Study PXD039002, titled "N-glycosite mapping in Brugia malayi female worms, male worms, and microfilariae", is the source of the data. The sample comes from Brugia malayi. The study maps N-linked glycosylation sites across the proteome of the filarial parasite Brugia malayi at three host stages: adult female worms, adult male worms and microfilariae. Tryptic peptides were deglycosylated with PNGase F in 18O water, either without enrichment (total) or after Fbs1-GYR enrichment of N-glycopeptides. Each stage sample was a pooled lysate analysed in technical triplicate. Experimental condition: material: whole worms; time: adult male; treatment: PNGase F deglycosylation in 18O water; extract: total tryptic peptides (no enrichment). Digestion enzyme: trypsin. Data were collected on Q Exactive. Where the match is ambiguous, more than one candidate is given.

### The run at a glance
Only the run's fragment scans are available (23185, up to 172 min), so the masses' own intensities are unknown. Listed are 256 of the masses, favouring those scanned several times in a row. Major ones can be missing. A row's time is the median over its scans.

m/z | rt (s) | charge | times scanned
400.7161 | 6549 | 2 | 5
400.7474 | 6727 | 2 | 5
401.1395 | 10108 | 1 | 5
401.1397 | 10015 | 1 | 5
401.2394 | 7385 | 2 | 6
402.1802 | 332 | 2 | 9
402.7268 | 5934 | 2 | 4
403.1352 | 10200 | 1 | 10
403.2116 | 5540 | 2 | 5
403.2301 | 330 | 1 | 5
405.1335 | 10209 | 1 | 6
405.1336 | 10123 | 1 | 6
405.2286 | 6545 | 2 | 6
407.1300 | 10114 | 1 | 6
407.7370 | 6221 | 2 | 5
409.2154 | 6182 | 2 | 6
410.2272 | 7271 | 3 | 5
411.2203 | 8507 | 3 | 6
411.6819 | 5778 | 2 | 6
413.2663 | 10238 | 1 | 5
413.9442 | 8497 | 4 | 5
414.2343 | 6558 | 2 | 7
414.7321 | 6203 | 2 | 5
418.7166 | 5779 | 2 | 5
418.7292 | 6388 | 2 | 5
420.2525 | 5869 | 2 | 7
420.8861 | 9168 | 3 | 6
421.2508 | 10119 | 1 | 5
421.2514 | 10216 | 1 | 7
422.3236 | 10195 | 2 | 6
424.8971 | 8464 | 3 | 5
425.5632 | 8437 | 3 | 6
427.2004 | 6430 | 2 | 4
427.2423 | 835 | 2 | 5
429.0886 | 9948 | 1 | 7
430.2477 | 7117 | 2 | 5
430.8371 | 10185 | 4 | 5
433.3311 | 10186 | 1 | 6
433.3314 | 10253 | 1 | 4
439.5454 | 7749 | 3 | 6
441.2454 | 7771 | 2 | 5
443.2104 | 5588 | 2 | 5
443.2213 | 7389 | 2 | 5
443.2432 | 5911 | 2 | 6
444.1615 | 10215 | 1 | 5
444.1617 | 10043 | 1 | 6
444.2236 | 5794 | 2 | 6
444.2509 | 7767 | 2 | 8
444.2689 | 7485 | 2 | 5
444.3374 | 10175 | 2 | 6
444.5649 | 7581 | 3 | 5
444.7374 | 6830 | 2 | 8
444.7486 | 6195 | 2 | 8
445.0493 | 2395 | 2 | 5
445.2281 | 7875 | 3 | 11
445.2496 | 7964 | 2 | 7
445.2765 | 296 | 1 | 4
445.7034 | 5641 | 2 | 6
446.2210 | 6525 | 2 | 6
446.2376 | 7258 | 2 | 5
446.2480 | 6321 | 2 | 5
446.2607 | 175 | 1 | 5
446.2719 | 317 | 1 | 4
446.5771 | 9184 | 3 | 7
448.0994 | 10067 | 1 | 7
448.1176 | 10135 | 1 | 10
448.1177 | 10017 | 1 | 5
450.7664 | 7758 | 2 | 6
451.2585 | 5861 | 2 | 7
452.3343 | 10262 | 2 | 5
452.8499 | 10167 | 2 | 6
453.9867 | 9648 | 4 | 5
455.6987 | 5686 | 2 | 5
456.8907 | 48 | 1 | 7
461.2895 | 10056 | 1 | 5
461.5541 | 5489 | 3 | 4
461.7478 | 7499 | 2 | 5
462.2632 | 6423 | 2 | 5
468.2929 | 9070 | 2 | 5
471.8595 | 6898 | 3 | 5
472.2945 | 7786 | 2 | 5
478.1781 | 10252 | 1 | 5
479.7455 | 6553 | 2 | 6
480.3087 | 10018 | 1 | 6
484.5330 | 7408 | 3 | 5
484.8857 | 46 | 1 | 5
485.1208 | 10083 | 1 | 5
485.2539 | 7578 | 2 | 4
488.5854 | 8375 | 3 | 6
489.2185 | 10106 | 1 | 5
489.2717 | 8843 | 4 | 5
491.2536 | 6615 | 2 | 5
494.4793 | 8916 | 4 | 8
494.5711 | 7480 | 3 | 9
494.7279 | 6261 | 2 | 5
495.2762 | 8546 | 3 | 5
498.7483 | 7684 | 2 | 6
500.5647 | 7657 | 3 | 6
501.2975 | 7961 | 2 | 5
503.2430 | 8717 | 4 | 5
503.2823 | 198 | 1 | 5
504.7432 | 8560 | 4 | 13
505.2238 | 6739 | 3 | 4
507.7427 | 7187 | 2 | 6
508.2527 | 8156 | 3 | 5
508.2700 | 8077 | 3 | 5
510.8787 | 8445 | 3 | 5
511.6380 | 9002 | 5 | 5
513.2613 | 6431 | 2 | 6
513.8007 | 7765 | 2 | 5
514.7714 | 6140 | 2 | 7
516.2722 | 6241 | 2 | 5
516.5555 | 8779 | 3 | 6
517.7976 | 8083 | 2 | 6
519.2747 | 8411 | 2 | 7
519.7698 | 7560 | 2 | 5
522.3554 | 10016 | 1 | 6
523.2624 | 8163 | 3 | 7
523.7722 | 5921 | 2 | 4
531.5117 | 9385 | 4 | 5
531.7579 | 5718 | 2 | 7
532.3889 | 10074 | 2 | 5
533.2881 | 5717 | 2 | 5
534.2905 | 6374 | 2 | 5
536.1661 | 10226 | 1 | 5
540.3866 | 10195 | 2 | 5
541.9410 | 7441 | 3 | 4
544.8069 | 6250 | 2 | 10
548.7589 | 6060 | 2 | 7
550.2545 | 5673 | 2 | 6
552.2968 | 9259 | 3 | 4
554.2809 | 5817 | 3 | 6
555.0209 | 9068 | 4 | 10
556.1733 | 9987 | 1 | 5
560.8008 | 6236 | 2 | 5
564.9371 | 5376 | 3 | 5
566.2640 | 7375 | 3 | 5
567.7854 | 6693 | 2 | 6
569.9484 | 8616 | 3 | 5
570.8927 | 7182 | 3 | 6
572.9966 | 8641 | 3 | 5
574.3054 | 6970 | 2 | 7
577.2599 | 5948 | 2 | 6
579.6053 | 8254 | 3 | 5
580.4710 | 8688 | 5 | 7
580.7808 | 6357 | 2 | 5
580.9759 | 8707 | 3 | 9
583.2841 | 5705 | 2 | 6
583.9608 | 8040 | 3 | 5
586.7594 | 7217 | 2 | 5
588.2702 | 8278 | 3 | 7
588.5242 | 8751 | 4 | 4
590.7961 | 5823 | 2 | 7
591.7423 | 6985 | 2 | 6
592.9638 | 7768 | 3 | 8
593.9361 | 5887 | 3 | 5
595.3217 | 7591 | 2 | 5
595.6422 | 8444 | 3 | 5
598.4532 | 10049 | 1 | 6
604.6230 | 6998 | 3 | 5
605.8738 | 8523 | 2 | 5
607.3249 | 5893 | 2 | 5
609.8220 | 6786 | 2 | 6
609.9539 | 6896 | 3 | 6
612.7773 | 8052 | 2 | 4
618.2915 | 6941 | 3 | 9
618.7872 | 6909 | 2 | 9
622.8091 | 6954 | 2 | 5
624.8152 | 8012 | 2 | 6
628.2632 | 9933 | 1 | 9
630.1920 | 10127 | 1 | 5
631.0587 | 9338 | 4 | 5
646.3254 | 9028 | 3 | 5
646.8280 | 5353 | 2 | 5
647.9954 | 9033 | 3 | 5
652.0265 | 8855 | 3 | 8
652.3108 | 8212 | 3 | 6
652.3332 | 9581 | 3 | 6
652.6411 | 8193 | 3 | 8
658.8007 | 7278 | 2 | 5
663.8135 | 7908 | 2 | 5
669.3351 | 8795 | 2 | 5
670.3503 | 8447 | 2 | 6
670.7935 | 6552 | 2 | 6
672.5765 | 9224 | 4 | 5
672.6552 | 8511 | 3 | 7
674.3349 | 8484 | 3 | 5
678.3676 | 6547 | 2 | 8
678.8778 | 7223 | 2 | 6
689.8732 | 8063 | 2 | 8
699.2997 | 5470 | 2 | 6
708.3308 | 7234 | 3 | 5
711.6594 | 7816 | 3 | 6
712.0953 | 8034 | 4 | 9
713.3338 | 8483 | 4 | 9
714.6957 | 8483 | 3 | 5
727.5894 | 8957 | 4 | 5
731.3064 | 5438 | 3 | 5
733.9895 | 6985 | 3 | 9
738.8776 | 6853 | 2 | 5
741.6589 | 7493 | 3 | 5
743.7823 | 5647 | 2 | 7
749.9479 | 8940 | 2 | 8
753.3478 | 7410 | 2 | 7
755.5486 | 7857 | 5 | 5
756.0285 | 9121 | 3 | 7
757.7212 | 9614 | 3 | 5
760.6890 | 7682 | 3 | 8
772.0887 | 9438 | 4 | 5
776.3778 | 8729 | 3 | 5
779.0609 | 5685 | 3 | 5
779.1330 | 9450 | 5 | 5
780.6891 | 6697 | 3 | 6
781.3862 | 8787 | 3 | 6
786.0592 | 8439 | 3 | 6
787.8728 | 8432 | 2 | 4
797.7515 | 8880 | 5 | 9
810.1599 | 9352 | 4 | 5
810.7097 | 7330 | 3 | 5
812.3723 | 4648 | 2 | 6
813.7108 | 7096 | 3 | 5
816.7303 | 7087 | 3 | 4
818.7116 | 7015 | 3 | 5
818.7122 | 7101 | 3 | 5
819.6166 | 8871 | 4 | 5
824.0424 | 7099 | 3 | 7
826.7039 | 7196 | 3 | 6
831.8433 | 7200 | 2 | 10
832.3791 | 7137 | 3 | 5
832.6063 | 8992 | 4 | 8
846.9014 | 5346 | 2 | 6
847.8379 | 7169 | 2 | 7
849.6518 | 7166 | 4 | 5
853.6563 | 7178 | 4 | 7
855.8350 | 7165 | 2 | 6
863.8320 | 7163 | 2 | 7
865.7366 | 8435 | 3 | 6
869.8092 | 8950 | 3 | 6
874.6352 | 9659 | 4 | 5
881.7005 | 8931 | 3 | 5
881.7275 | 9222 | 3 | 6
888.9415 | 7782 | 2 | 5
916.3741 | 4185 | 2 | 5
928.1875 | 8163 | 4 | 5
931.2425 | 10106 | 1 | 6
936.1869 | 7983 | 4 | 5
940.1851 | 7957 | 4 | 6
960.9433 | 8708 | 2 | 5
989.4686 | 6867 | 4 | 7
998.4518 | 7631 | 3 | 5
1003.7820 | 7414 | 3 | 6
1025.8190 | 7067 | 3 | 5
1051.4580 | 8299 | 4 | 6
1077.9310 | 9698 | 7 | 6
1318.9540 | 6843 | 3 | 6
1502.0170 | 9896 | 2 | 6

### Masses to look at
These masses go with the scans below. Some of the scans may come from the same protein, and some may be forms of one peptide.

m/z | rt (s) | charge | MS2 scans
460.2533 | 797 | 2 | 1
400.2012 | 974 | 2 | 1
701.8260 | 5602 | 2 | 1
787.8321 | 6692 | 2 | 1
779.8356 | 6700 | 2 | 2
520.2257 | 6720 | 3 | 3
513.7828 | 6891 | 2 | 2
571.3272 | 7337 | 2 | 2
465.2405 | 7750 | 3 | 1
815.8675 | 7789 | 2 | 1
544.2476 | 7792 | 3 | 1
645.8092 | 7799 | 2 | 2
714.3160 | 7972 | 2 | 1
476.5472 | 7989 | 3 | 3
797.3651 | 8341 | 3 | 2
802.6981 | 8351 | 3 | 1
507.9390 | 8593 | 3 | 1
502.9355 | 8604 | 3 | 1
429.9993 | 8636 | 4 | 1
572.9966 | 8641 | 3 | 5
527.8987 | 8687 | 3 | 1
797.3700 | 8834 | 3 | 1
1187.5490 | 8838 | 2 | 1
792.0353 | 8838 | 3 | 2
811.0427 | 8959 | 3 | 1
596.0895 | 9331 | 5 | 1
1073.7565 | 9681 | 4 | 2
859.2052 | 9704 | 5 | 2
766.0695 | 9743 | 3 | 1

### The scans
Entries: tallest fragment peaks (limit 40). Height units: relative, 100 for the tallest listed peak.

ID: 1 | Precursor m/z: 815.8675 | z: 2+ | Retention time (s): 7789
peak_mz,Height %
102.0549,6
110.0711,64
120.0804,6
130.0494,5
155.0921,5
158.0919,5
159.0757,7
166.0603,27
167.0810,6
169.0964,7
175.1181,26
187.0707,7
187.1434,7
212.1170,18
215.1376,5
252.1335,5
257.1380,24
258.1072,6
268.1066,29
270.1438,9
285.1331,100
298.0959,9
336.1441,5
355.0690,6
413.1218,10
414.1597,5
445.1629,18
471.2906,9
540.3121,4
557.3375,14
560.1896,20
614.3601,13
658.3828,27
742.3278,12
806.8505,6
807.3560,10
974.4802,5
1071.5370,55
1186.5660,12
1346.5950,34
Best match: FHC(+57.02)DPNSDTPATIR
Estimated confidence: 99%
Source protein: UNC-52/Perlecan, putative (Bm8494, A0A4E9FES7)
What each peak is:
immonium H	110.0711
immonium F	120.0804
y1-NH3	158.0919
internal-PA	169.0964
y1	175.1181
internal-TI-CO	187.1434
internal-TI	215.1376
internal-TPA-H2O	252.1335
a2	257.1380
internal-TPA	270.1438
b2	285.1331
internal-HC(+57.02)	298.0959
internal-HC(+57.02)D	413.1218
internal-DPNS	414.1597
b3	445.1629
y5-NH3	540.3121
y5	557.3375
b4	560.1896
y6	658.3828
y13++	742.3278
precursor-H2O++	806.8505
precursor-NH3++	807.3560
y9	974.4802
y10	1071.5370
y11	1186.5660
y12	1346.5950

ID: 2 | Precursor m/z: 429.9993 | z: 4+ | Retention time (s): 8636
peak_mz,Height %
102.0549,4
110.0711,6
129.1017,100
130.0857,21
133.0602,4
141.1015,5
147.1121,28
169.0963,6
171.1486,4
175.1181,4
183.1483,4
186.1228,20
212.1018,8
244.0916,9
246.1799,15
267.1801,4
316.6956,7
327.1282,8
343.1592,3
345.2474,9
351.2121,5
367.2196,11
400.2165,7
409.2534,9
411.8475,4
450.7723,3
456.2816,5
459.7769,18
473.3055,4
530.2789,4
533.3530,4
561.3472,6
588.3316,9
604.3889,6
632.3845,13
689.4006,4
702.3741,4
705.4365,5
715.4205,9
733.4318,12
Best match: GKPPRPIATPNDQVVK
Estimated confidence: 99%
Source protein: UNC-52/Perlecan, putative (Bm8494, A0A4E9FES7)
What each peak is:
y1-H2O	129.1017
y1-NH3	130.0857
y1	147.1121
b2-NH3	169.0963
b2	186.1228
y2	246.1799
internal-PND	327.1282
internal-DQV	343.1592
y3	345.2474
internal-PPR	351.2121
y7++	400.2165
b8++	409.2534
b9-H2O++	450.7723
y4-NH3	456.2816
b9++	459.7769
y4	473.3055
internal-PPRPI	561.3472
y5	588.3316
internal-PPRPIA	632.3845
y6	702.3741

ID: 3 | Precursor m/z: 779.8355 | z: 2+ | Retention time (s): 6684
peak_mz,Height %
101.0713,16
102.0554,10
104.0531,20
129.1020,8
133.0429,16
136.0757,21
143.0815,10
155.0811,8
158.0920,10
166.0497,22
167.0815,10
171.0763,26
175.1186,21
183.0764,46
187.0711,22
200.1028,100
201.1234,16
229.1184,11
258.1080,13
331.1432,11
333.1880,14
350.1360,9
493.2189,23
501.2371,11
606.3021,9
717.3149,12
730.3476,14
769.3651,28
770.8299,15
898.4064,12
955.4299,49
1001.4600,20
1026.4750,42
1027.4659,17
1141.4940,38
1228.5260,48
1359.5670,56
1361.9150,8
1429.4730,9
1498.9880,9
Best match: AQMSDAGEYIC(+57.02)SAR
Estimated confidence: 99%
Source protein: UNC-52/Perlecan, putative (Bm8494, A0A4E9FES7)
What each peak is:
immonium Q	101.0713
immonium E	102.0554
immonium M	104.0531
immonium C(cam)	133.0429
immonium Y	136.0757
y1-NH3	158.0920
y1	175.1186
b2-NH3	183.0764
internal-DA	187.0711
b2	200.1028
internal-AGE	258.1080
b3	331.1432
y3	333.1880
internal-GEY	350.1360
y4	493.2189
y5	606.3021
y6	769.3651
precursor-H2O++	770.8299
y7	898.4064
y8	955.4299
y9	1026.4750
y10	1141.4940
y11	1228.5260
y12	1359.5670

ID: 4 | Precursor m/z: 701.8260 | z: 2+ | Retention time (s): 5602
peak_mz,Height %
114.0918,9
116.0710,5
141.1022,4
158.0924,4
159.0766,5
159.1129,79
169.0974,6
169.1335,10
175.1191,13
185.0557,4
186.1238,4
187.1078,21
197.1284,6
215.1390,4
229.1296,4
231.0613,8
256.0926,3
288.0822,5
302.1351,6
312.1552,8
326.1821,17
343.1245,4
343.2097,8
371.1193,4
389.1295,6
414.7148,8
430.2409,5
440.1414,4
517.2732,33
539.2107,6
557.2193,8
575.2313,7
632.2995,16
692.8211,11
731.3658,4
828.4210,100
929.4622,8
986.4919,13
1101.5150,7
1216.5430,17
Best match: SVDDGTPVDSSPAR
Estimated confidence: 99%
Source protein: UNC-52/Perlecan, putative (Bm8494, A0A4E9FES7)
What each peak is:
y1-NH3	158.0924
internal-GT	159.0766
a2	159.1129
b2-H2O	169.0974
internal-PV-CO	169.1335
y1	175.1191
b2	187.1078
internal-PV	197.1284
y2-NH3	229.1296
internal-DD	231.0613
internal-DDG	288.0822
b3	302.1351
internal-PVD	312.1552
y3-NH3	326.1821
y3	343.2097
internal-DDGT	389.1295
y8++	414.7148
y4	430.2409
y5	517.2732
b6-H2O	557.2193
b6	575.2313
y6	632.2995
precursor-H2O++	692.8211
y7	731.3658
y8	828.4210
y9	929.4622
y10	986.4919
y11	1101.5150
y12	1216.5430

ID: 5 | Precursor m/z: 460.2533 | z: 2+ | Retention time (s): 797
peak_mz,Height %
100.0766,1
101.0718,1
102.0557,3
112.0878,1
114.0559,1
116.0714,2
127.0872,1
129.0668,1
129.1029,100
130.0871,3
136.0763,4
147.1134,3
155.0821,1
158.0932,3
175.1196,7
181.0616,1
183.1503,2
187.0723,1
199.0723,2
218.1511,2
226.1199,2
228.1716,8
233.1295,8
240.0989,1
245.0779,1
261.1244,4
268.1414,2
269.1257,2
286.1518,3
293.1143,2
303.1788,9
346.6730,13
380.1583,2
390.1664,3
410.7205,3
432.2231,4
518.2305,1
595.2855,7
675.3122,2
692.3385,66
Best match: VKPYEQR
Estimated confidence: 99%
Source protein: UNC-52/Perlecan, putative (Bm8494, A0A4E9FES7)
What each peak is:
immonium Q	101.0718
immonium E	102.0557
immonium R-NH3	112.0878
immonium Y	136.0763
y1-NH3	158.0932
y1	175.1196
b2	228.1716
internal-PY-CO	233.1295
internal-PY	261.1244
y2-NH3	286.1518
internal-YE	293.1143
y2	303.1788
y5++	346.6730
internal-PYE	390.1664
y6++	410.7205
y3	432.2231
internal-PYEQ	518.2305
y4	595.2855
y5-NH3	675.3122
y5	692.3385

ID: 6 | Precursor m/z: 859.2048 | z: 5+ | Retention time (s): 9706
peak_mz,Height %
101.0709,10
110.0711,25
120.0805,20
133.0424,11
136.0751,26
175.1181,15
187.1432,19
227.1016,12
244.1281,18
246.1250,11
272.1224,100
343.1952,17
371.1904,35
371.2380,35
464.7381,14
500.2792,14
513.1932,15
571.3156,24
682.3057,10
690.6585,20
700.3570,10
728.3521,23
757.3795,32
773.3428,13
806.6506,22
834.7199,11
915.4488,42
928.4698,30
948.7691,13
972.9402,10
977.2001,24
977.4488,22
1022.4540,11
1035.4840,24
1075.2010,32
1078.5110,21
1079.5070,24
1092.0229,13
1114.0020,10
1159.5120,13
Best match: GDVVPEGNDLIIHSADHSHAGEYIC(+57.02)IATNQYGTGEAEPVR
Estimated confidence: 90%
Source protein: UNC-52/Perlecan, putative (Bm8494, A0A4E9FES7)
What each peak is:
immonium Q	101.0709
immonium H	110.0711
immonium C(cam)	133.0424
immonium Y	136.0751
y1	175.1181
internal-PE	227.1016
a3	244.1281
b3	272.1224
a4	343.1952
b4	371.1904
y3	371.2380
y4	500.2792
internal-PEGND	513.1932
y5	571.3156
y6	700.3570
y7	757.3795
y9	915.4488
y10	1078.5110
y10 isotope	1079.5070

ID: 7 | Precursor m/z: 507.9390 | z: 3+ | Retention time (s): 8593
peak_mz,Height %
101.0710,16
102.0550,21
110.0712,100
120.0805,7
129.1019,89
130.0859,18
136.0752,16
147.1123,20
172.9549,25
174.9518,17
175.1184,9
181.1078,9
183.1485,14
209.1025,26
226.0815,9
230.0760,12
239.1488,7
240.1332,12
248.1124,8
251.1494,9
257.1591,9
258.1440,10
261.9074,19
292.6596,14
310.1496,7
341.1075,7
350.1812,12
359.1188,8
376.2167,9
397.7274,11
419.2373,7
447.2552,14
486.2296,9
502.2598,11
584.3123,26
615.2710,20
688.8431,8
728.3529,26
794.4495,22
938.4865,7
Best match: KQNDELPIHATQK
Estimated confidence: 99%
Source protein: UNC-52/Perlecan, putative (Bm8494, A0A4E9FES7)
What each peak is:
immonium Q	101.0710
immonium E	102.0550
immonium H	110.0712
b2-H2O++	120.0805
y1-H2O	129.1019
y1-NH3	130.0859
y1	147.1123
internal-HA-CO	181.1078
internal-HA	209.1025
internal-ND	230.0760
b2-H2O	239.1488
b2-NH3	240.1332
internal-IH	251.1494
b2	257.1591
y2-NH3	258.1440
y5++	292.6596
internal-HAT	310.1496
internal-NDE-H2O	341.1075
internal-NDE	359.1188
y3	376.2167
y7++	397.7274
internal-PIHA	419.2373
y4	447.2552
b4	486.2296
precursor-NH3+++	502.2598
y5	584.3123
b5	615.2710
y12-NH3++	688.8431
b6	728.3529
y7	794.4495
b8	938.4865

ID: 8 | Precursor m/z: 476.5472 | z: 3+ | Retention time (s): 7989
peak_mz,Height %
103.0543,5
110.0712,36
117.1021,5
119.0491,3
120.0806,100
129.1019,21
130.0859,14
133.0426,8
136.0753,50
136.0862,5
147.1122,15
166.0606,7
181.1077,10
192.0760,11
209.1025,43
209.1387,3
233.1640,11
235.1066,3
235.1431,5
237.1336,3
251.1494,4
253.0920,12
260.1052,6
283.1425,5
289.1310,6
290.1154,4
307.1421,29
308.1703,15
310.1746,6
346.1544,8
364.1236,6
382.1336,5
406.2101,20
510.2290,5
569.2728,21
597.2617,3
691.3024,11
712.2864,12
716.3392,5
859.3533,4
Best match: AHVSDSDFYVC(+57.02)K
Estimated confidence: 99%
Source protein: UNC-52/Perlecan, putative (Bm8494, A0A4E9FES7)
What each peak is:
immonium H	110.0712
immonium F	120.0806
y1-H2O	129.1019
y1-NH3	130.0859
immonium C(cam)	133.0426
immonium Y	136.0753
y1	147.1122
a2	181.1077
b2	209.1025
internal-HV-CO	209.1387
internal-HV	237.1336
internal-VC(+57.02)	260.1052
y2-H2O	289.1310
y2-NH3	290.1154
y2	307.1421
b3	308.1703
y3	406.2101
b5	510.2290
y4	569.2728
b6	597.2617
b7	712.2864
y5	716.3392
b8	859.3533

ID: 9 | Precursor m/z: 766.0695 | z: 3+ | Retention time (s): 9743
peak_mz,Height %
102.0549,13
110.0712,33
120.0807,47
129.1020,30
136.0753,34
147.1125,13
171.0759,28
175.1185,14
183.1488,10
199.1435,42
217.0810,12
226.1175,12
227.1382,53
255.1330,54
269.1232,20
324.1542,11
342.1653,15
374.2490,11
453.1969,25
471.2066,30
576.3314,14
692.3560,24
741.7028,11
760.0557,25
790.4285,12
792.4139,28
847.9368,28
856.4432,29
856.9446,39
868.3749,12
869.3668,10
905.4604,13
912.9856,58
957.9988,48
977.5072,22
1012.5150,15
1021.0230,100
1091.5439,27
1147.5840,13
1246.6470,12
Best match: NGPLPEGAYVYYGVLTIDKAR
Estimated confidence: 60%
Lower-ranked matches: something else (40%)
Source protein: UNC-52/Perlecan, putative (Bm8494, A0A4E9FES7), if the peptide is right
What each peak is:
immonium E	102.0549
immonium Y	136.0753
y1	175.1185
b3	269.1232
y3	374.2490
precursor-H2O+++	760.0557
y17++	957.9988

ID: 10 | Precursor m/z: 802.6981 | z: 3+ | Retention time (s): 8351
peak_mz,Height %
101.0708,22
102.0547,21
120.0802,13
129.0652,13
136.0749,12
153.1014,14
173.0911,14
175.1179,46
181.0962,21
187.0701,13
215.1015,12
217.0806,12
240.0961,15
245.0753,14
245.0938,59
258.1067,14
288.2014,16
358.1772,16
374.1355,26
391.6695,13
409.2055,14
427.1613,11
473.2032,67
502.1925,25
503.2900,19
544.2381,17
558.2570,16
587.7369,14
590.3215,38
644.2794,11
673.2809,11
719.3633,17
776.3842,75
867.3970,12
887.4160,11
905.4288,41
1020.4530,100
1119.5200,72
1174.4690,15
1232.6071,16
Best match: EAPM(+15.99)IDPM(+15.99)EQIVDEGESSQIR
Estimated confidence: 99%
Source protein: UNC-52/Perlecan, putative (Bm8494, A0A4E9FES7)
What each peak is:
immonium Q	101.0708
a1	102.0547
a2	173.0911
y1	175.1179
internal-EG	187.0701
internal-VD	215.1015
internal-ES	217.0806
internal-EQ-H2O	240.0961
internal-DE	245.0753
internal-PM(+15.99)	245.0938
internal-EQ	258.1067
y2	288.2014
internal-PM(+15.99)I	358.1772
internal-PM(+15.99)E	374.1355
b4-H2O	427.1613
internal-PM(+15.99)ID	473.2032
internal-PM(+15.99)EQ	502.1925
y4	503.2900
b5	558.2570
y5	590.3215
b6	673.2809
y6	719.3633
y7	776.3842
y15++	867.3970
y8-H2O	887.4160
y8	905.4288
y9	1020.4530
y10	1119.5200
b10	1174.4690
y11	1232.6071

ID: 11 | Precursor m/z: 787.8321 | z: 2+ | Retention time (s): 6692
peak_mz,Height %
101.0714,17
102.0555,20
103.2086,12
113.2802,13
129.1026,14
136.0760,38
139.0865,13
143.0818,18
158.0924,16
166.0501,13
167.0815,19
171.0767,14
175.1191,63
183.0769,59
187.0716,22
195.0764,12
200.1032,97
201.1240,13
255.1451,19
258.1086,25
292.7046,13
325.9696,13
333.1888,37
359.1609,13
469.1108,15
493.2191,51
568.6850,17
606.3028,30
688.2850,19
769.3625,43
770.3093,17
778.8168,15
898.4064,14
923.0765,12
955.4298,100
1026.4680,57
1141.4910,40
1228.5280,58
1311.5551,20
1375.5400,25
Compared with scan 3, the neutral mass is about 15.99 Da heavier. Shared peaks include that scan's y4, y5, y6, y7, y8, y9, y10 and y11.
Best match: AQM(+15.99)SDAGEYIC(+57.02)SAR
Estimated confidence: 99%
Source protein: UNC-52/Perlecan, putative (Bm8494, A0A4E9FES7)
What each peak is:
immonium Q	101.0714
immonium E	102.0555
immonium Y	136.0760
y1-NH3	158.0924
y1	175.1191
b2-NH3	183.0769
internal-DA	187.0716
b2	200.1032
internal-AGE	258.1086
y3	333.1888
y4	493.2191
y5	606.3028
y12++	688.2850
y6	769.3625
y7	898.4064
y8	955.4298
y9	1026.4680
y10	1141.4910
y11	1228.5280

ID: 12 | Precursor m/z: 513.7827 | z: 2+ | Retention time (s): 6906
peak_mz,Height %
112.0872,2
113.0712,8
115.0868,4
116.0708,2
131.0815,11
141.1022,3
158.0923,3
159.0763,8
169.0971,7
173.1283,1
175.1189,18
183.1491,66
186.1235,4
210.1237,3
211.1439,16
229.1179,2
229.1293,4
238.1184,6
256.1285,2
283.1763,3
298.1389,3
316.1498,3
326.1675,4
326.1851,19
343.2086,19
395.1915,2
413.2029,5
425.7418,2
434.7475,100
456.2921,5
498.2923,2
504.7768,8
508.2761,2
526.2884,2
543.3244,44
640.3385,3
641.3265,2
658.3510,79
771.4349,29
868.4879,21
Best match: GTPIDSLPAR
Estimated confidence: 99%
Source protein: UNC-52/Perlecan, putative (Bm8494, A0A4E9FES7)
What each peak is:
immonium R-NH3	112.0872
a2	131.0815
internal-PA-CO	141.1022
y1-NH3	158.0923
b2	159.0763
internal-PA	169.0971
y1	175.1189
internal-PI-CO	183.1491
internal-PI	211.1439
internal-ID	229.1179
y2-NH3	229.1293
b3-H2O	238.1184
b3	256.1285
internal-IDS-H2O	298.1389
internal-IDS	316.1498
y3-NH3	326.1851
y3	343.2086
internal-PIDS	413.2029
y8-H2O++	425.7418
y8++	434.7475
y4	456.2921
precursor-H2O++	504.7768
internal-PIDSL	526.2884
y5	543.3244
y6-H2O	640.3385
y6-NH3	641.3265
y6	658.3510
y7	771.4349
y8	868.4879

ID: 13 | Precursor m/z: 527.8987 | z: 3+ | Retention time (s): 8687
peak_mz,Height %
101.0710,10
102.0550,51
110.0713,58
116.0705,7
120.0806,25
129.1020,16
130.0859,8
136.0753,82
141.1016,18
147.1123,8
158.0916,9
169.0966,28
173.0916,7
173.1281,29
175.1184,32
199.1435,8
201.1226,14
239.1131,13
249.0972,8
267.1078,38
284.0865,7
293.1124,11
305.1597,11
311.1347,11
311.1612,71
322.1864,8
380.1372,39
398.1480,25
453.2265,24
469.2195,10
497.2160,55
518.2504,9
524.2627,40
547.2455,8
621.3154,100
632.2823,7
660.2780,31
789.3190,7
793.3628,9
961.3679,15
Best match: HEMVYEGDPAMFR
Estimated confidence: 99%
Source protein: UNC-52/Perlecan, putative (Bm8494, A0A4E9FES7)
What each peak is:
immonium E	102.0550
immonium H	110.0713
immonium F	120.0806
immonium Y	136.0753
internal-PA-CO	141.1016
y1-NH3	158.0916
internal-PA	169.0966
y1	175.1184
a2	239.1131
b2-H2O	249.0972
b2	267.1078
internal-YE	293.1124
y2-NH3	305.1597
y5++	311.1612
y2	322.1864
b3-H2O	380.1372
b3	398.1480
y3	453.2265
a4	469.2195
b4	497.2160
y4	524.2627
y5	621.3154
a5	632.2823
b5	660.2780
b6	789.3190
y7	793.3628
b8	961.3679

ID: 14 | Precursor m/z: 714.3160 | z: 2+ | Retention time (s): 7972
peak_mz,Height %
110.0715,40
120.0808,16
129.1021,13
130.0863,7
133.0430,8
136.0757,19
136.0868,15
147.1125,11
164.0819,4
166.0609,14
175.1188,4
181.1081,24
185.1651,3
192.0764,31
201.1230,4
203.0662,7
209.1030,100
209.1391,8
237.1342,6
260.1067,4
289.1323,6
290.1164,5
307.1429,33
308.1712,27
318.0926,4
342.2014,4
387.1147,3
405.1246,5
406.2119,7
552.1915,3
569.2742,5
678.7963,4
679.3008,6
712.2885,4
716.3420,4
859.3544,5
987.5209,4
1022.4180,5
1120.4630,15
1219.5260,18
Same neutral mass as scan 8, at another charge and at about the same time. The peaks in common include that scan's b3, b7, b8, y1, y2, y3, y4 and y5.
Best match: AHVSDSDFYVC(+57.02)K
Estimated confidence: 99%
Source protein: UNC-52/Perlecan, putative (Bm8494, A0A4E9FES7)
What each peak is:
immonium H	110.0715
immonium F	120.0808
y1-H2O	129.1021
y1-NH3	130.0863
immonium C(cam)	133.0430
immonium Y	136.0757
y1	147.1125
a2	181.1081
internal-SD	203.0662
b2	209.1030
internal-HV-CO	209.1391
internal-HV	237.1342
internal-VC(+57.02)	260.1067
y2-H2O	289.1323
y2-NH3	290.1164
y2	307.1429
b3	308.1712
internal-DSD	318.0926
internal-SDSD	405.1246
y3	406.2119
y4	569.2742
y11++	678.7963
b7	712.2885
y5	716.3420
b8	859.3544
b9	1022.4180
y9	1120.4630
y10	1219.5260

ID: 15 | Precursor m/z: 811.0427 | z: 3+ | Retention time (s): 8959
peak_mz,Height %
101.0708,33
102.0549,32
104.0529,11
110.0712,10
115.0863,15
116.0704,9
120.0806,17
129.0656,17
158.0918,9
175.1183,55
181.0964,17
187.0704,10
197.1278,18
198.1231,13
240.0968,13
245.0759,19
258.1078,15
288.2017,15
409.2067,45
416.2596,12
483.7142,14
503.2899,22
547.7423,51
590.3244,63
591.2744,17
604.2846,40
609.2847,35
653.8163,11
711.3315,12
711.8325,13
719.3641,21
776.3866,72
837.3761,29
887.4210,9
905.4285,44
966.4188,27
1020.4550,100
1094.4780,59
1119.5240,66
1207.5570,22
Compared with scan 10, this peptide measures about 25.03 Da heavier. Recurring here: that scan's y2, y4, y5, y6, y7, y8, y9 and y10.
Best match: (+57.02)-EAPMIDPMEQIVDEGESSQIR
Estimated confidence: 80%
Lower-ranked matches: E(+57.02)APMIDPMEQIVDEGESSQIR (10%)
Source protein: UNC-52/Perlecan, putative (Bm8494, A0A4E9FES7)
What each peak is under the best match:
immonium Q	101.0708
immonium E	102.0549
immonium M	104.0529
y1-NH3	158.0918
y1	175.1183
b1	187.0704
b2-H2O	240.0968
internal-DE	245.0759
b2	258.1078
y2	288.2017
y3	416.2596
y4	503.2899
y5	590.3244
y6	719.3641
y7	776.3866
y8-H2O	887.4210
y8	905.4285
y9	1020.4550
y10	1119.5240

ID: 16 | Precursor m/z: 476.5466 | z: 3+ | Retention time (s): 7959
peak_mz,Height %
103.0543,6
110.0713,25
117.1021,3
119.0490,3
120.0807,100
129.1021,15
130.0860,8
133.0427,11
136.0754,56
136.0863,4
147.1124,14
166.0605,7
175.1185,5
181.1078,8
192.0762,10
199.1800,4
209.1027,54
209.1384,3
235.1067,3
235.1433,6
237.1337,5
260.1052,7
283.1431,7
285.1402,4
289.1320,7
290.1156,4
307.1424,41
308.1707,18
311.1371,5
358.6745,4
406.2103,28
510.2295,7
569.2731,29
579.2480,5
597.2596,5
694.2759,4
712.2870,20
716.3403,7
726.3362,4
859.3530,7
Same neutral mass as scan 14, at another charge and at about the same time. Recurring here: that scan's b3, b7, b8, y1, y2, y3, y4 and y5.
Best match: AHVSDSDFYVC(+57.02)K
Estimated confidence: 99%
Source protein: UNC-52/Perlecan, putative (Bm8494, A0A4E9FES7)
What each peak is:
immonium H	110.0713
immonium F	120.0807
y1-H2O	129.1021
y1-NH3	130.0860
immonium C(cam)	133.0427
immonium Y	136.0754
y1	147.1124
a2	181.1078
b2	209.1027
internal-HV-CO	209.1384
internal-HV	237.1337
internal-VC(+57.02)	260.1052
internal-FY-CO	283.1431
y4++	285.1402
y2-H2O	289.1320
y2-NH3	290.1156
y2	307.1424
b3	308.1707
internal-FY	311.1371
y5++	358.6745
y3	406.2103
b5	510.2295
y4	569.2731
b6-H2O	579.2480
b6	597.2596
b7-H2O	694.2759
b7	712.2870
y5	716.3403
b8	859.3530

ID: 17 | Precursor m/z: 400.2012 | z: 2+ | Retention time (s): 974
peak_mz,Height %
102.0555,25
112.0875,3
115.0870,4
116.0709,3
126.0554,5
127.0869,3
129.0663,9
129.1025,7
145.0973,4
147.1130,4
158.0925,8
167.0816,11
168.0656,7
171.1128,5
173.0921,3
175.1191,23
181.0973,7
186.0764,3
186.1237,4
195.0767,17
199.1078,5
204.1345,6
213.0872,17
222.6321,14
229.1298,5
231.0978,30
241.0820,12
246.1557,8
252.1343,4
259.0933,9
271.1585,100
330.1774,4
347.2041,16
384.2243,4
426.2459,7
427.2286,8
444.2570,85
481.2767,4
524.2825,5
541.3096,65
Best match: EEPPTAR
Estimated confidence: 99%
Source protein: UNC-52/Perlecan, putative (Bm8494, A0A4E9FES7)
What each peak is:
a1	102.0555
immonium R-NH3	112.0875
internal-TA-CO	145.0973
y1-NH3	158.0925
internal-PT-CO	171.1128
internal-TA	173.0921
y1	175.1191
internal-PT-H2O	181.0973
internal-PT	199.1078
y4++	222.6321
y2-NH3	229.1298
a2	231.0978
b2-H2O	241.0820
y2	246.1557
b2	259.0933
y5++	271.1585
y3-NH3	330.1774
y3	347.2041
y4-H2O	426.2459
y4-NH3	427.2286
y4	444.2570
y5-NH3	524.2825
y5	541.3096

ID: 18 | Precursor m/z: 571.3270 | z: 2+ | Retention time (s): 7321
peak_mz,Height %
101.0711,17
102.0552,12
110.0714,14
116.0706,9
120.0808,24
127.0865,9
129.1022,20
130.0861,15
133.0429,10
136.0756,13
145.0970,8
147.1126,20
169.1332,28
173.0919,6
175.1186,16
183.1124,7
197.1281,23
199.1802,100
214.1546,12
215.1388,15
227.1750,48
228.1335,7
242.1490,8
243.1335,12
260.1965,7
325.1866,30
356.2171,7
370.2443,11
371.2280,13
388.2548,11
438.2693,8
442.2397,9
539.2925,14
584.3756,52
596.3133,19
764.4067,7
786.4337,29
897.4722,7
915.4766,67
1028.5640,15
Best match: ILESDPVQLK
Estimated confidence: 99%
Source protein: UNC-52/Perlecan, putative (Bm8494, A0A4E9FES7)
What each peak is:
immonium Q	101.0711
immonium E	102.0552
y1-H2O	129.1022
y1-NH3	130.0861
y1	147.1126
internal-PV-CO	169.1332
internal-PV	197.1281
a2	199.1802
internal-QL-CO	214.1546
internal-LE-CO	215.1388
b2	227.1750
internal-VQ	228.1335
internal-QL	242.1490
internal-LE	243.1335
y2	260.1965
internal-PVQ	325.1866
b3	356.2171
y3-H2O	370.2443
y3-NH3	371.2280
y3	388.2548
internal-PVQL	438.2693
y5	584.3756
y7	786.4337
y8-H2O	897.4722
y8	915.4766
y9	1028.5640

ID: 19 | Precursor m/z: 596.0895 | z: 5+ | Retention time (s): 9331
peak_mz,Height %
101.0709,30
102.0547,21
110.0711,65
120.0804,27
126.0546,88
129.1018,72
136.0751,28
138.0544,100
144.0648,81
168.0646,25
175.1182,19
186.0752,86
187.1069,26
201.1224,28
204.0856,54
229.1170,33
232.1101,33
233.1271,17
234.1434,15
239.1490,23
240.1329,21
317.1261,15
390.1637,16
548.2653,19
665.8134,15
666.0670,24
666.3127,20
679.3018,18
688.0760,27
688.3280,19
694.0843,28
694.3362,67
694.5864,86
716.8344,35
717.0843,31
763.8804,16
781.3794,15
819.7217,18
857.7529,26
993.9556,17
Best match: not identified

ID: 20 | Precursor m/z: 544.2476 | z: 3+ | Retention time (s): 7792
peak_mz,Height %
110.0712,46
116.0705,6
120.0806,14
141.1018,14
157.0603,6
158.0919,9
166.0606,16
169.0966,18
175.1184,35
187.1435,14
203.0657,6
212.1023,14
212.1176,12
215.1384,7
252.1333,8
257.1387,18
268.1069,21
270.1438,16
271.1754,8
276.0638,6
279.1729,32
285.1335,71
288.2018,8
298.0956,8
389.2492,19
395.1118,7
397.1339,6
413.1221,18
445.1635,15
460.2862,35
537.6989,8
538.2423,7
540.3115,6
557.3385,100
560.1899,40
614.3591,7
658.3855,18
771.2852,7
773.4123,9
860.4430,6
Same neutral mass as scan 1, in a different charge state and at about the same time. Shared peaks include that scan's b2, b3, b4, y1, y5 and y6.
Best match: FHC(+57.02)DPNSDTPATIR
Estimated confidence: 99%
Source protein: UNC-52/Perlecan, putative (Bm8494, A0A4E9FES7)
What each peak is:
immonium H	110.0712
immonium F	120.0806
internal-PA-CO	141.1018
y1-NH3	158.0919
internal-PA	169.0966
y1	175.1184
internal-TI-CO	187.1435
internal-SD	203.0657
internal-PN	212.1023
internal-TI	215.1384
internal-TPA-H2O	252.1333
a2	257.1387
internal-TPA	270.1438
y2-NH3	271.1754
internal-C(+57.02)D	276.0638
y5++	279.1729
b2	285.1335
y2	288.2018
internal-HC(+57.02)	298.0956
y3	389.2492
internal-HC(+57.02)D	413.1221
b3	445.1635
y4	460.2862
b9++	537.6989
precursor-H2O+++	538.2423
y5-NH3	540.3115
y5	557.3385
b4	560.1899
y6	658.3855
b6	771.2852
y7	773.4123
y8	860.4430

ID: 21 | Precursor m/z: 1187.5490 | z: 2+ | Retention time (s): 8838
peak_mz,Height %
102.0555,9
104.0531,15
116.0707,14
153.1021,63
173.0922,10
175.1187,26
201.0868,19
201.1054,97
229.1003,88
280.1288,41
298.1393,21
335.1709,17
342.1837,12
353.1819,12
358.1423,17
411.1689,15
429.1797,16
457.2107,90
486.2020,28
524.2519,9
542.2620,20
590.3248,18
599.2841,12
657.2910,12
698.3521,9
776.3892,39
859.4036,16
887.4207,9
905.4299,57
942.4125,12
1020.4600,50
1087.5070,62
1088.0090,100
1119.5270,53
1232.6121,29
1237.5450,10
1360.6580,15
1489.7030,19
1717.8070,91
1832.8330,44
Relative to scan 10, the neutral mass is about 31.99 Da lighter. The peaks in common include scan 10's y1, y5, y7, y8, y9, y10 and y11.
Best match: EAPMIDPMEQIVDEGESSQIR
Estimated confidence: 99%
Source protein: UNC-52/Perlecan, putative (Bm8494, A0A4E9FES7)
What each peak is:
a1	102.0555
immonium M	104.0531
a2	173.0922
y1	175.1187
b2	201.0868
internal-PM-CO	201.1054
internal-PM	229.1003
b3-H2O	280.1288
b3	298.1393
internal-PMI	342.1837
internal-PME	358.1423
b4-H2O	411.1689
b4	429.1797
internal-PMID	457.2107
internal-PMEQ	486.2020
b5-H2O	524.2519
b5	542.2620
y5	590.3248
internal-PMEQI	599.2841
b6	657.2910
internal-PMEQIV	698.3521
y7	776.3892
y15++	859.4036
y8-H2O	887.4207
y8	905.4299
y9	1020.4600
y19++	1087.5070
y19++ isotope	1088.0090
y10	1119.5270
y11	1232.6121
y12	1360.6580
y13	1489.7030
y15	1717.8070
y16	1832.8330

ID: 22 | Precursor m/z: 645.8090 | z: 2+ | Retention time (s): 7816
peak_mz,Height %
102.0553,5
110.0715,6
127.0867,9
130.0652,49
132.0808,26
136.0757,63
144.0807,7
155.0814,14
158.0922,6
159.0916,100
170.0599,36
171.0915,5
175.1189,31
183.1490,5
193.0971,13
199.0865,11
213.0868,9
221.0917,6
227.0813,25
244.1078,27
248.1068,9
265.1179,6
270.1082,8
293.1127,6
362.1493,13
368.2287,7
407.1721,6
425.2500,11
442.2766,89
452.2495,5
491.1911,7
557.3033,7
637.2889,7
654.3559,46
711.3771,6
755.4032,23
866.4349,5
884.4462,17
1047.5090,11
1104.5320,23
Best match: WGYETPDGPLR
Estimated confidence: 99%
Source protein: UNC-52/Perlecan, putative (Bm8494, A0A4E9FES7)
What each peak is:
immonium E	102.0553
internal-GP-CO	127.0867
immonium Y	136.0757
internal-GP	155.0814
y1-NH3	158.0922
immonium W	159.0916
y1	175.1189
internal-GY-CO	193.0971
internal-PD	213.0868
internal-GY	221.0917
b2	244.1078
internal-YE-CO	265.1179
internal-PDG	270.1082
internal-YE	293.1127
y3-NH3	368.2287
b3	407.1721
y4-NH3	425.2500
y4	442.2766
y5	557.3033
precursor-NH3++	637.2889
y6	654.3559
y7	755.4032
y8-H2O	866.4349
y8	884.4462
y9	1047.5090
y10	1104.5320

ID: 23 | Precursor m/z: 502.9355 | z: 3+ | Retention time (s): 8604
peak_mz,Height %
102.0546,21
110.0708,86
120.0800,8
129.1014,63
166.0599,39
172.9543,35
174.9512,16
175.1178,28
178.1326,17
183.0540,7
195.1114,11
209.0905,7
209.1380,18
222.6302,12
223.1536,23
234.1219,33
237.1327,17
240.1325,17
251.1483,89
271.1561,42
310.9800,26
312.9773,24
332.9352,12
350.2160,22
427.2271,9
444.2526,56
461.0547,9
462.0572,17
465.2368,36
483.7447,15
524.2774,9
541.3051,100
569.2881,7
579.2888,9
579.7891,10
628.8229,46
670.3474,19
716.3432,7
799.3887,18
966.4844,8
Compared with scan 17, the neutral mass is about 707.40 Da heavier. The peaks in common include that scan's y1, y4, y4++, y5 and y5++. Moved by the same mass: scan 17's b2 to 966.4844 (b8 here).
Best match: LHVTEKEEPPTAR
Estimated confidence: 99%
Source protein: UNC-52/Perlecan, putative (Bm8494, A0A4E9FES7)
What each peak is:
immonium E	102.0546
immonium H	110.0708
y1	175.1178
internal-PP	195.1114
internal-HV-CO	209.1380
y4++	222.6302
a2	223.1536
internal-HV	237.1327
b2	251.1483
y5++	271.1561
b3	350.2160
y4-NH3	427.2271
y4	444.2526
y12+++	465.2368
b8++	483.7447
y5-NH3	524.2774
y5	541.3051
y10++	579.2888
y10++ isotope	579.7891
y11++	628.8229
y6	670.3474
y7	799.3887
b8	966.4844

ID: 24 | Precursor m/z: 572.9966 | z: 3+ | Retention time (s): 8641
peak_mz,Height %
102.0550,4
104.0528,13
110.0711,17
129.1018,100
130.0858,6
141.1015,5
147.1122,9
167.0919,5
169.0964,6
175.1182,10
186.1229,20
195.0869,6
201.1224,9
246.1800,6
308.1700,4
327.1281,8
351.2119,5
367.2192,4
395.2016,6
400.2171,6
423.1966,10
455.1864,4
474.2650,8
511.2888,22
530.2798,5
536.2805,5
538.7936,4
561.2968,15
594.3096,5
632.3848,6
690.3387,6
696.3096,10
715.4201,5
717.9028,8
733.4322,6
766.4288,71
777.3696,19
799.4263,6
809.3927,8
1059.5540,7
The same neutral mass as scan 2, in a different charge state and at about the same time. Recurring here: scan 2's b2, y1, y2 and y7++.
Best match: GKPPRPIATPNDQVVK
Estimated confidence: 90%
Source protein: UNC-52/Perlecan, putative (Bm8494, A0A4E9FES7)
What each peak is:
y1-H2O	129.1018
y1-NH3	130.0858
y1	147.1122
b2-NH3	169.0964
b2	186.1229
y2	246.1800
internal-PND	327.1281
internal-PPR	351.2119
y7++	400.2171
internal-PNDQ	455.1864
y14+++	511.2888
internal-PPRPIA	632.3848
y13++	717.9028
y14++	766.4288
y7	799.4263

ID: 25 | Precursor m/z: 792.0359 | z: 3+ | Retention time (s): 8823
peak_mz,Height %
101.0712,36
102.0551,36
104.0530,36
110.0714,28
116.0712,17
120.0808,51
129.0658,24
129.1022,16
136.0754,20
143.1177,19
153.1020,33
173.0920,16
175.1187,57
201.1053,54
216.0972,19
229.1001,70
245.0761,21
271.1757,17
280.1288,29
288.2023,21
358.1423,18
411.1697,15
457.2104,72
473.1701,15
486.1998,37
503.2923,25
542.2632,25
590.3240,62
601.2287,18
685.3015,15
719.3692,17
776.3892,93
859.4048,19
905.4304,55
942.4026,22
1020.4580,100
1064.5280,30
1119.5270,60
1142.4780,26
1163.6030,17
Same neutral mass as scan 21, in a different charge state and at about the same time. Shared peaks include scan 21's b5, y1, y5, y7, y8, y9, y10 and y15++.
Best match: EAPMIDPMEQIVDEGESSQIR
Estimated confidence: 99%
Source protein: UNC-52/Perlecan, putative (Bm8494, A0A4E9FES7)
What each peak is:
immonium Q	101.0712
a1	102.0551
immonium M	104.0530
a2	173.0920
y1	175.1187
internal-PM-CO	201.1053
internal-SQ	216.0972
internal-PM	229.1001
internal-DE	245.0761
y2-NH3	271.1757
b3-H2O	280.1288
y2	288.2023
internal-PME	358.1423
b4-H2O	411.1697
internal-PMID	457.2104
internal-DPME	473.1701
internal-PMEQ	486.1998
y4	503.2923
b5	542.2632
y5	590.3240
internal-PMIDPM	685.3015
y6	719.3692
y7	776.3892
y15++	859.4048
y8	905.4304
y9	1020.4580
y10	1119.5270
b10	1142.4780

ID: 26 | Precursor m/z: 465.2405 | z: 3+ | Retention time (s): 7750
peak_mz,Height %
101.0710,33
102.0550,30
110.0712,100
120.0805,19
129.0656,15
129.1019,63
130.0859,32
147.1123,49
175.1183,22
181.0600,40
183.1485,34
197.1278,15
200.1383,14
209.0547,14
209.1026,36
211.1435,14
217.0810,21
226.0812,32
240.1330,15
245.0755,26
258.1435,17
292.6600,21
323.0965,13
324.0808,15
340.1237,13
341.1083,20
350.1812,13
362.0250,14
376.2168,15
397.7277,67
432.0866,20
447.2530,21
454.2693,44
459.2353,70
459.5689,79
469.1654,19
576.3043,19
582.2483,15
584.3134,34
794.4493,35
Relative to scan 7, this peptide measures about 128.10 Da lighter. Shared peaks include scan 7's y1, y3, y4, y5, y5++, y7 and y7++.
Best match: QNDELPIHATQK
Estimated confidence: 99%
Source protein: UNC-52/Perlecan, putative (Bm8494, A0A4E9FES7)
What each peak is:
a1	101.0710
immonium E	102.0550
immonium H	110.0712
y1-H2O	129.1019
y1-NH3	130.0859
y1	147.1123
internal-LP-CO	183.1485
internal-HA	209.1026
internal-LP	211.1435
internal-DE-CO	217.0810
b2-NH3	226.0812
internal-DE	245.0755
y2-NH3	258.1435
y5++	292.6600
b3-H2O	340.1237
b3-NH3	341.1083
y3	376.2168
y7++	397.7277
y4	447.2530
y8++	454.2693
precursor-H2O+++	459.2353
precursor-H2O+++ isotope	459.5689
b4-H2O	469.1654
y10++	576.3043
b5-H2O	582.2483
y5	584.3134
y7	794.4493

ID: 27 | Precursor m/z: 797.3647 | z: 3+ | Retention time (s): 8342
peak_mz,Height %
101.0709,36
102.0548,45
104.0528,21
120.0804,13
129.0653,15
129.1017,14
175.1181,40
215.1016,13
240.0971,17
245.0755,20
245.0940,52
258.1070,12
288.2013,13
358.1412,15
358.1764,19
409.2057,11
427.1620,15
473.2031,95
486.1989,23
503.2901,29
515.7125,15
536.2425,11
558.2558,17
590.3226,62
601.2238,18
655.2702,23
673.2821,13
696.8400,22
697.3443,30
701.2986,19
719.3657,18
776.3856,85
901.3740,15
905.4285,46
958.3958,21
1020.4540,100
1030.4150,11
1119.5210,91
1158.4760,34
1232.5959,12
Relative to scan 10, the neutral mass is about 16.00 Da lighter. Recurring here: scan 10's y4, y5, y6, y7, y8, y9, y10 and y11. Shifted by that mass: scan 10's b10 to 1158.4760.
Best match: EAPM(+15.99)IDPMEQIVDEGESSQIR
Estimated confidence: 99%
Source protein: UNC-52/Perlecan, putative (Bm8494, A0A4E9FES7)
What each peak is:
immonium Q	101.0709
a1	102.0548
immonium M	104.0528
y1	175.1181
internal-VD	215.1016
internal-EQ-H2O	240.0971
internal-DE	245.0755
internal-PM(+15.99)	245.0940
internal-EQ	258.1070
y2	288.2013
internal-PME	358.1412
internal-PM(+15.99)I	358.1764
b4-H2O	427.1620
internal-PM(+15.99)ID	473.2031
internal-PMEQ	486.1989
y4	503.2901
b5	558.2558
y5	590.3226
b6-H2O	655.2702
b6	673.2821
internal-PM(+15.99)IDPM	701.2986
y6	719.3657
y7	776.3856
b8	901.3740
y8	905.4285
y9	1020.4540
b9	1030.4150
y10	1119.5210
b10	1158.4760
y11	1232.5959

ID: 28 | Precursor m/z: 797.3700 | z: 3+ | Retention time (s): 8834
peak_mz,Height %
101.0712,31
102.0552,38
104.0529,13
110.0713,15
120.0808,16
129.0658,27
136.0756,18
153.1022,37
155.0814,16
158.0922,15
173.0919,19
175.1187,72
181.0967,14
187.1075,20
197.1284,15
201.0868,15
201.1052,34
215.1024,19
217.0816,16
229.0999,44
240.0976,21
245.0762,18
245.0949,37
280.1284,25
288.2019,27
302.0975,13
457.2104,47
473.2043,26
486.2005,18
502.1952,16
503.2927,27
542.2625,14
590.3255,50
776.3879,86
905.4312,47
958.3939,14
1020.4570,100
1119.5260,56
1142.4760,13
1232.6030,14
The same precursor as scan 27, but 8 min later. A modification may sit on another residue here, which would move the fragments between the two sites. The peaks in common include that scan's y2, y4, y5, y7, y8, y9, y10 and y11.
Best match: EAPMIDPM(+15.99)EQIVDEGESSQIR
Estimated confidence: 90%
Lower-ranked matches: EAPM(+15.99)IDPMEQIVDEGESSQIR (10%)
Source protein: UNC-52/Perlecan, putative (Bm8494, A0A4E9FES7)
What each peak is under the best match:
immonium Q	101.0712
a1	102.0552
immonium M	104.0529
y1-NH3	158.0922
a2	173.0919
y1	175.1187
internal-VD-CO	187.1075
b2	201.0868
internal-PM-CO	201.1052
internal-VD	215.1024
internal-ES	217.0816
internal-PM	229.0999
internal-DE	245.0762
internal-PM(+15.99)	245.0949
b3-H2O	280.1284
y2	288.2019
internal-DEG	302.0975
internal-PMID	457.2104
internal-IDPM(+15.99)	473.2043
internal-PM(+15.99)EQ	502.1952
y4	503.2927
b5	542.2625
y5	590.3255
y7	776.3879
y8	905.4312
y9	1020.4570
y10	1119.5260
y11	1232.6030

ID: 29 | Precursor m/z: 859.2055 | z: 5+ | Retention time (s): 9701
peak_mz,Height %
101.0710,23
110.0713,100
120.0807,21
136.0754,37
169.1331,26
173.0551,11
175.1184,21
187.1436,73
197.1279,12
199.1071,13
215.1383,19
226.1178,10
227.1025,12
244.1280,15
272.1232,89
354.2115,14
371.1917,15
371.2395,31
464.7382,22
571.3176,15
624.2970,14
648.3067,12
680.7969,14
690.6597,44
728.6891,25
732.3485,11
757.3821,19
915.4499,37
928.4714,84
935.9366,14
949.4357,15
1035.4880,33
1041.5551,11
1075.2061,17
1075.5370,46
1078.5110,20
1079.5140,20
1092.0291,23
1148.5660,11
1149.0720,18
The same precursor as scan 6 and at about the same time. Shared peaks include scan 6's b3, b4, y1, y3, y5, y7, y9 and y10.
Best match: GDVVPEGNDLIIHSADHSHAGEYIC(+57.02)IATNQYGTGEAEPVR
Estimated confidence: 90%
Source protein: UNC-52/Perlecan, putative (Bm8494, A0A4E9FES7)
What each peak is:
immonium Q	101.0710
immonium H	110.0713
immonium Y	136.0754
internal-VP-CO	169.1331
b2	173.0551
y1	175.1184
internal-VP	197.1279
internal-PE-CO	199.1071
internal-PE	227.1025
a3	244.1280
b3	272.1232
y3-NH3	354.2115
b4	371.1917
y3	371.2395
y5	571.3176
y7	757.3821
y9	915.4499
y26+++	949.4357
y10	1078.5110
y10 isotope	1079.5140

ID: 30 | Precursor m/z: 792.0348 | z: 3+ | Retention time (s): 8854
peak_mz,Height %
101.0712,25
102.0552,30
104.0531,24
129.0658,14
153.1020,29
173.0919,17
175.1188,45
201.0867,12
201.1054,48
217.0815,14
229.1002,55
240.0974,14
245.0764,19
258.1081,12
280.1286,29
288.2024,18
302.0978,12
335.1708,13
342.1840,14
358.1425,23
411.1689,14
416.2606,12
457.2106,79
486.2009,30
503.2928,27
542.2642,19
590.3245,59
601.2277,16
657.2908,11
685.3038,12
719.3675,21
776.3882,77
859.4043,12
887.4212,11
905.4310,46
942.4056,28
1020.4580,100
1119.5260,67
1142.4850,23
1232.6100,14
The same neutral mass as scan 21, in a different charge state and at about the same time. Recurring here: that scan's y1, y5, y7, y8, y9, y10, y11 and y15++.
Best match: EAPMIDPMEQIVDEGESSQIR
Estimated confidence: 99%
Source protein: UNC-52/Perlecan, putative (Bm8494, A0A4E9FES7)
What each peak is:
immonium Q	101.0712
a1	102.0552
immonium M	104.0531
a2	173.0919
y1	175.1188
b2	201.0867
internal-PM-CO	201.1054
internal-ES	217.0815
internal-PM	229.1002
internal-EQ-H2O	240.0974
internal-DE	245.0764
internal-EQ	258.1081
b3-H2O	280.1286
y2	288.2024
internal-DEG	302.0978
internal-PMI	342.1840
internal-PME	358.1425
b4-H2O	411.1689
y3	416.2606
internal-PMID	457.2106
internal-PMEQ	486.2009
y4	503.2928
b5	542.2642
y5	590.3245
b6	657.2908
internal-PMIDPM	685.3038
y6	719.3675
y7	776.3882
y15++	859.4043
y8-H2O	887.4212
y8	905.4310
y9	1020.4580
y10	1119.5260
b10	1142.4850
y11	1232.6100

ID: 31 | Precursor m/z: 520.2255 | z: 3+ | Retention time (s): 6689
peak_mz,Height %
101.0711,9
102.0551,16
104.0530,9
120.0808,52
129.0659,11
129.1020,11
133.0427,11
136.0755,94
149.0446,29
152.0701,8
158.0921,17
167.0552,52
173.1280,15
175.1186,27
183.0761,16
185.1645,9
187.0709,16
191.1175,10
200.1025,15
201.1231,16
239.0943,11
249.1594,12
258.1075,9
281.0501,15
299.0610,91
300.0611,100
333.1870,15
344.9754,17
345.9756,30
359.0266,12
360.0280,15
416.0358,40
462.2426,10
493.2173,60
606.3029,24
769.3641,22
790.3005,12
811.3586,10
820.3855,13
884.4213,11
Same neutral mass as scan 3, at another charge and at about the same time. The peaks in common include scan 3's b2, y1, y3, y4, y5 and y6.
Best match: AQMSDAGEYIC(+57.02)SAR
Estimated confidence: 90%
Source protein: UNC-52/Perlecan, putative (Bm8494, A0A4E9FES7)
What each peak is:
immonium Q	101.0711
immonium E	102.0551
immonium M	104.0530
immonium C(cam)	133.0427
immonium Y	136.0755
y1-NH3	158.0921
y1	175.1186
b2-NH3	183.0761
b2	200.1025
internal-AGE	258.1075
y3	333.1870
y4	493.2173
y5	606.3029
y6	769.3641
b8	790.3005

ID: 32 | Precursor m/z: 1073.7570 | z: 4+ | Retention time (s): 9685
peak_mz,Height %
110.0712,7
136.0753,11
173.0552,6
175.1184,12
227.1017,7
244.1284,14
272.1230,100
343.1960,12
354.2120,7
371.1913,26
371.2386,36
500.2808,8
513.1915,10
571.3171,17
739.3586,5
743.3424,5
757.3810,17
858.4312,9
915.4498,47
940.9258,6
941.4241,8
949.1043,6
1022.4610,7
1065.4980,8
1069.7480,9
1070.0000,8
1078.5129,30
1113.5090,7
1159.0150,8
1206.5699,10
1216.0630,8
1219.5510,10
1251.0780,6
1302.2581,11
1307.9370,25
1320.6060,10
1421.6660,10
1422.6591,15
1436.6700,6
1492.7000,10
Same neutral mass as scan 29, in a different charge state and at about the same time. The peaks in common include that scan's b3, b4, y1, y3, y5, y7, y9 and y10.
Best match: GDVVPEGNDLIIHSADHSHAGEYIC(+57.02)IATNQYGTGEAEPVR
Estimated confidence: 90%
Source protein: UNC-52/Perlecan, putative (Bm8494, A0A4E9FES7)
What each peak is:
immonium H	110.0712
immonium Y	136.0753
b2	173.0552
y1	175.1184
internal-PE	227.1017
a3	244.1284
b3	272.1230
a4	343.1960
y3-NH3	354.2120
b4	371.1913
y3	371.2386
y4	500.2808
internal-PEGND	513.1915
y5	571.3171
y7	757.3810
y8	858.4312
y9	915.4498
y10	1078.5129
y11	1206.5699
y12	1320.6060
y13	1421.6660
y13 isotope	1422.6591
y14	1492.7000

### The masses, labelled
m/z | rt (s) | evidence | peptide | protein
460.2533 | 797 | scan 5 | VKPYEQR | UNC-52/Perlecan, putative (A0A4E9FES7)
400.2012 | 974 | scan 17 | EEPPTAR | UNC-52/Perlecan, putative (A0A4E9FES7)
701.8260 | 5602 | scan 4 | SVDDGTPVDSSPAR | UNC-52/Perlecan, putative (A0A4E9FES7)
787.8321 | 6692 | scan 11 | AQM(+15.99)SDAGEYIC(+57.02)SAR | UNC-52/Perlecan, putative (A0A4E9FES7)
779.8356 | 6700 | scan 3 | AQMSDAGEYIC(+57.02)SAR | UNC-52/Perlecan, putative (A0A4E9FES7)
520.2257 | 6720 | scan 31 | AQMSDAGEYIC(+57.02)SAR | UNC-52/Perlecan, putative (A0A4E9FES7)
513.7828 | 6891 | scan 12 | GTPIDSLPAR | UNC-52/Perlecan, putative (A0A4E9FES7)
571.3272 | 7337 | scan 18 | ILESDPVQLK | UNC-52/Perlecan, putative (A0A4E9FES7)
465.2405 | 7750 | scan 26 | QNDELPIHATQK | UNC-52/Perlecan, putative (A0A4E9FES7)
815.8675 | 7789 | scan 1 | FHC(+57.02)DPNSDTPATIR | UNC-52/Perlecan, putative (A0A4E9FES7)
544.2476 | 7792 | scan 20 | FHC(+57.02)DPNSDTPATIR | UNC-52/Perlecan, putative (A0A4E9FES7)
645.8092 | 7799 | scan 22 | WGYETPDGPLR | UNC-52/Perlecan, putative (A0A4E9FES7)
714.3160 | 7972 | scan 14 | AHVSDSDFYVC(+57.02)K | UNC-52/Perlecan, putative (A0A4E9FES7)
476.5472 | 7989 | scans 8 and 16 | AHVSDSDFYVC(+57.02)K | UNC-52/Perlecan, putative (A0A4E9FES7)
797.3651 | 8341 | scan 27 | EAPM(+15.99)IDPMEQIVDEGESSQIR | UNC-52/Perlecan, putative (A0A4E9FES7)
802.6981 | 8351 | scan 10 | EAPM(+15.99)IDPM(+15.99)EQIVDEGESSQIR | UNC-52/Perlecan, putative (A0A4E9FES7)
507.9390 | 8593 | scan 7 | KQNDELPIHATQK | UNC-52/Perlecan, putative (A0A4E9FES7)
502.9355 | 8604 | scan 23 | LHVTEKEEPPTAR | UNC-52/Perlecan, putative (A0A4E9FES7)
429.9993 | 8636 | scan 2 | GKPPRPIATPNDQVVK | UNC-52/Perlecan, putative (A0A4E9FES7)
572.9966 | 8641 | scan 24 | GKPPRPIATPNDQVVK | UNC-52/Perlecan, putative (A0A4E9FES7)
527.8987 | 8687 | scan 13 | HEMVYEGDPAMFR | UNC-52/Perlecan, putative (A0A4E9FES7)
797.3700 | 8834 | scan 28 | EAPMIDPM(+15.99)EQIVDEGESSQIR (site uncertain) | UNC-52/Perlecan, putative (A0A4E9FES7)
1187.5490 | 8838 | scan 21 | EAPMIDPMEQIVDEGESSQIR | UNC-52/Perlecan, putative (A0A4E9FES7)
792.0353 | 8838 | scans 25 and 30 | EAPMIDPMEQIVDEGESSQIR | UNC-52/Perlecan, putative (A0A4E9FES7)
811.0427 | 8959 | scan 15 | (+57.02)-EAPMIDPMEQIVDEGESSQIR (site uncertain) | UNC-52/Perlecan, putative (A0A4E9FES7)
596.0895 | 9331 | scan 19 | not assigned | -
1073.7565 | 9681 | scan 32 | GDVVPEGNDLIIHSADHSHAGEYIC(+57.02)IATNQYGTGEAEPVR | UNC-52/Perlecan, putative (A0A4E9FES7)
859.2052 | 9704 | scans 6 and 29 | GDVVPEGNDLIIHSADHSHAGEYIC(+57.02)IATNQYGTGEAEPVR | UNC-52/Perlecan, putative (A0A4E9FES7)
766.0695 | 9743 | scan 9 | NGPLPEGAYVYYGVLTIDKAR (uncertain) | UNC-52/Perlecan, putative (A0A4E9FES7), if the peptide is right

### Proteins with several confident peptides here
- Scans 1, 2, 3, 4, 5, 6, 7, 8, 10, 11, 12, 13, 14, 15, 16, 17, 18, 20, 21, 22, 23, 24, 25, 26, 27, 28, 29, 30, 31 and 32: 16 peptides of UNC-52/Perlecan, putative (Bm8494, A0A4E9FES7). These scans cover residues 1470-1497, 1530-1542, 1580-1591, 1600-1616, 1627-1647, 1663-1675, 1701-1710, 1887-1902 and 1909-1986 of its 3391 residues. Scan 9 may belong here too.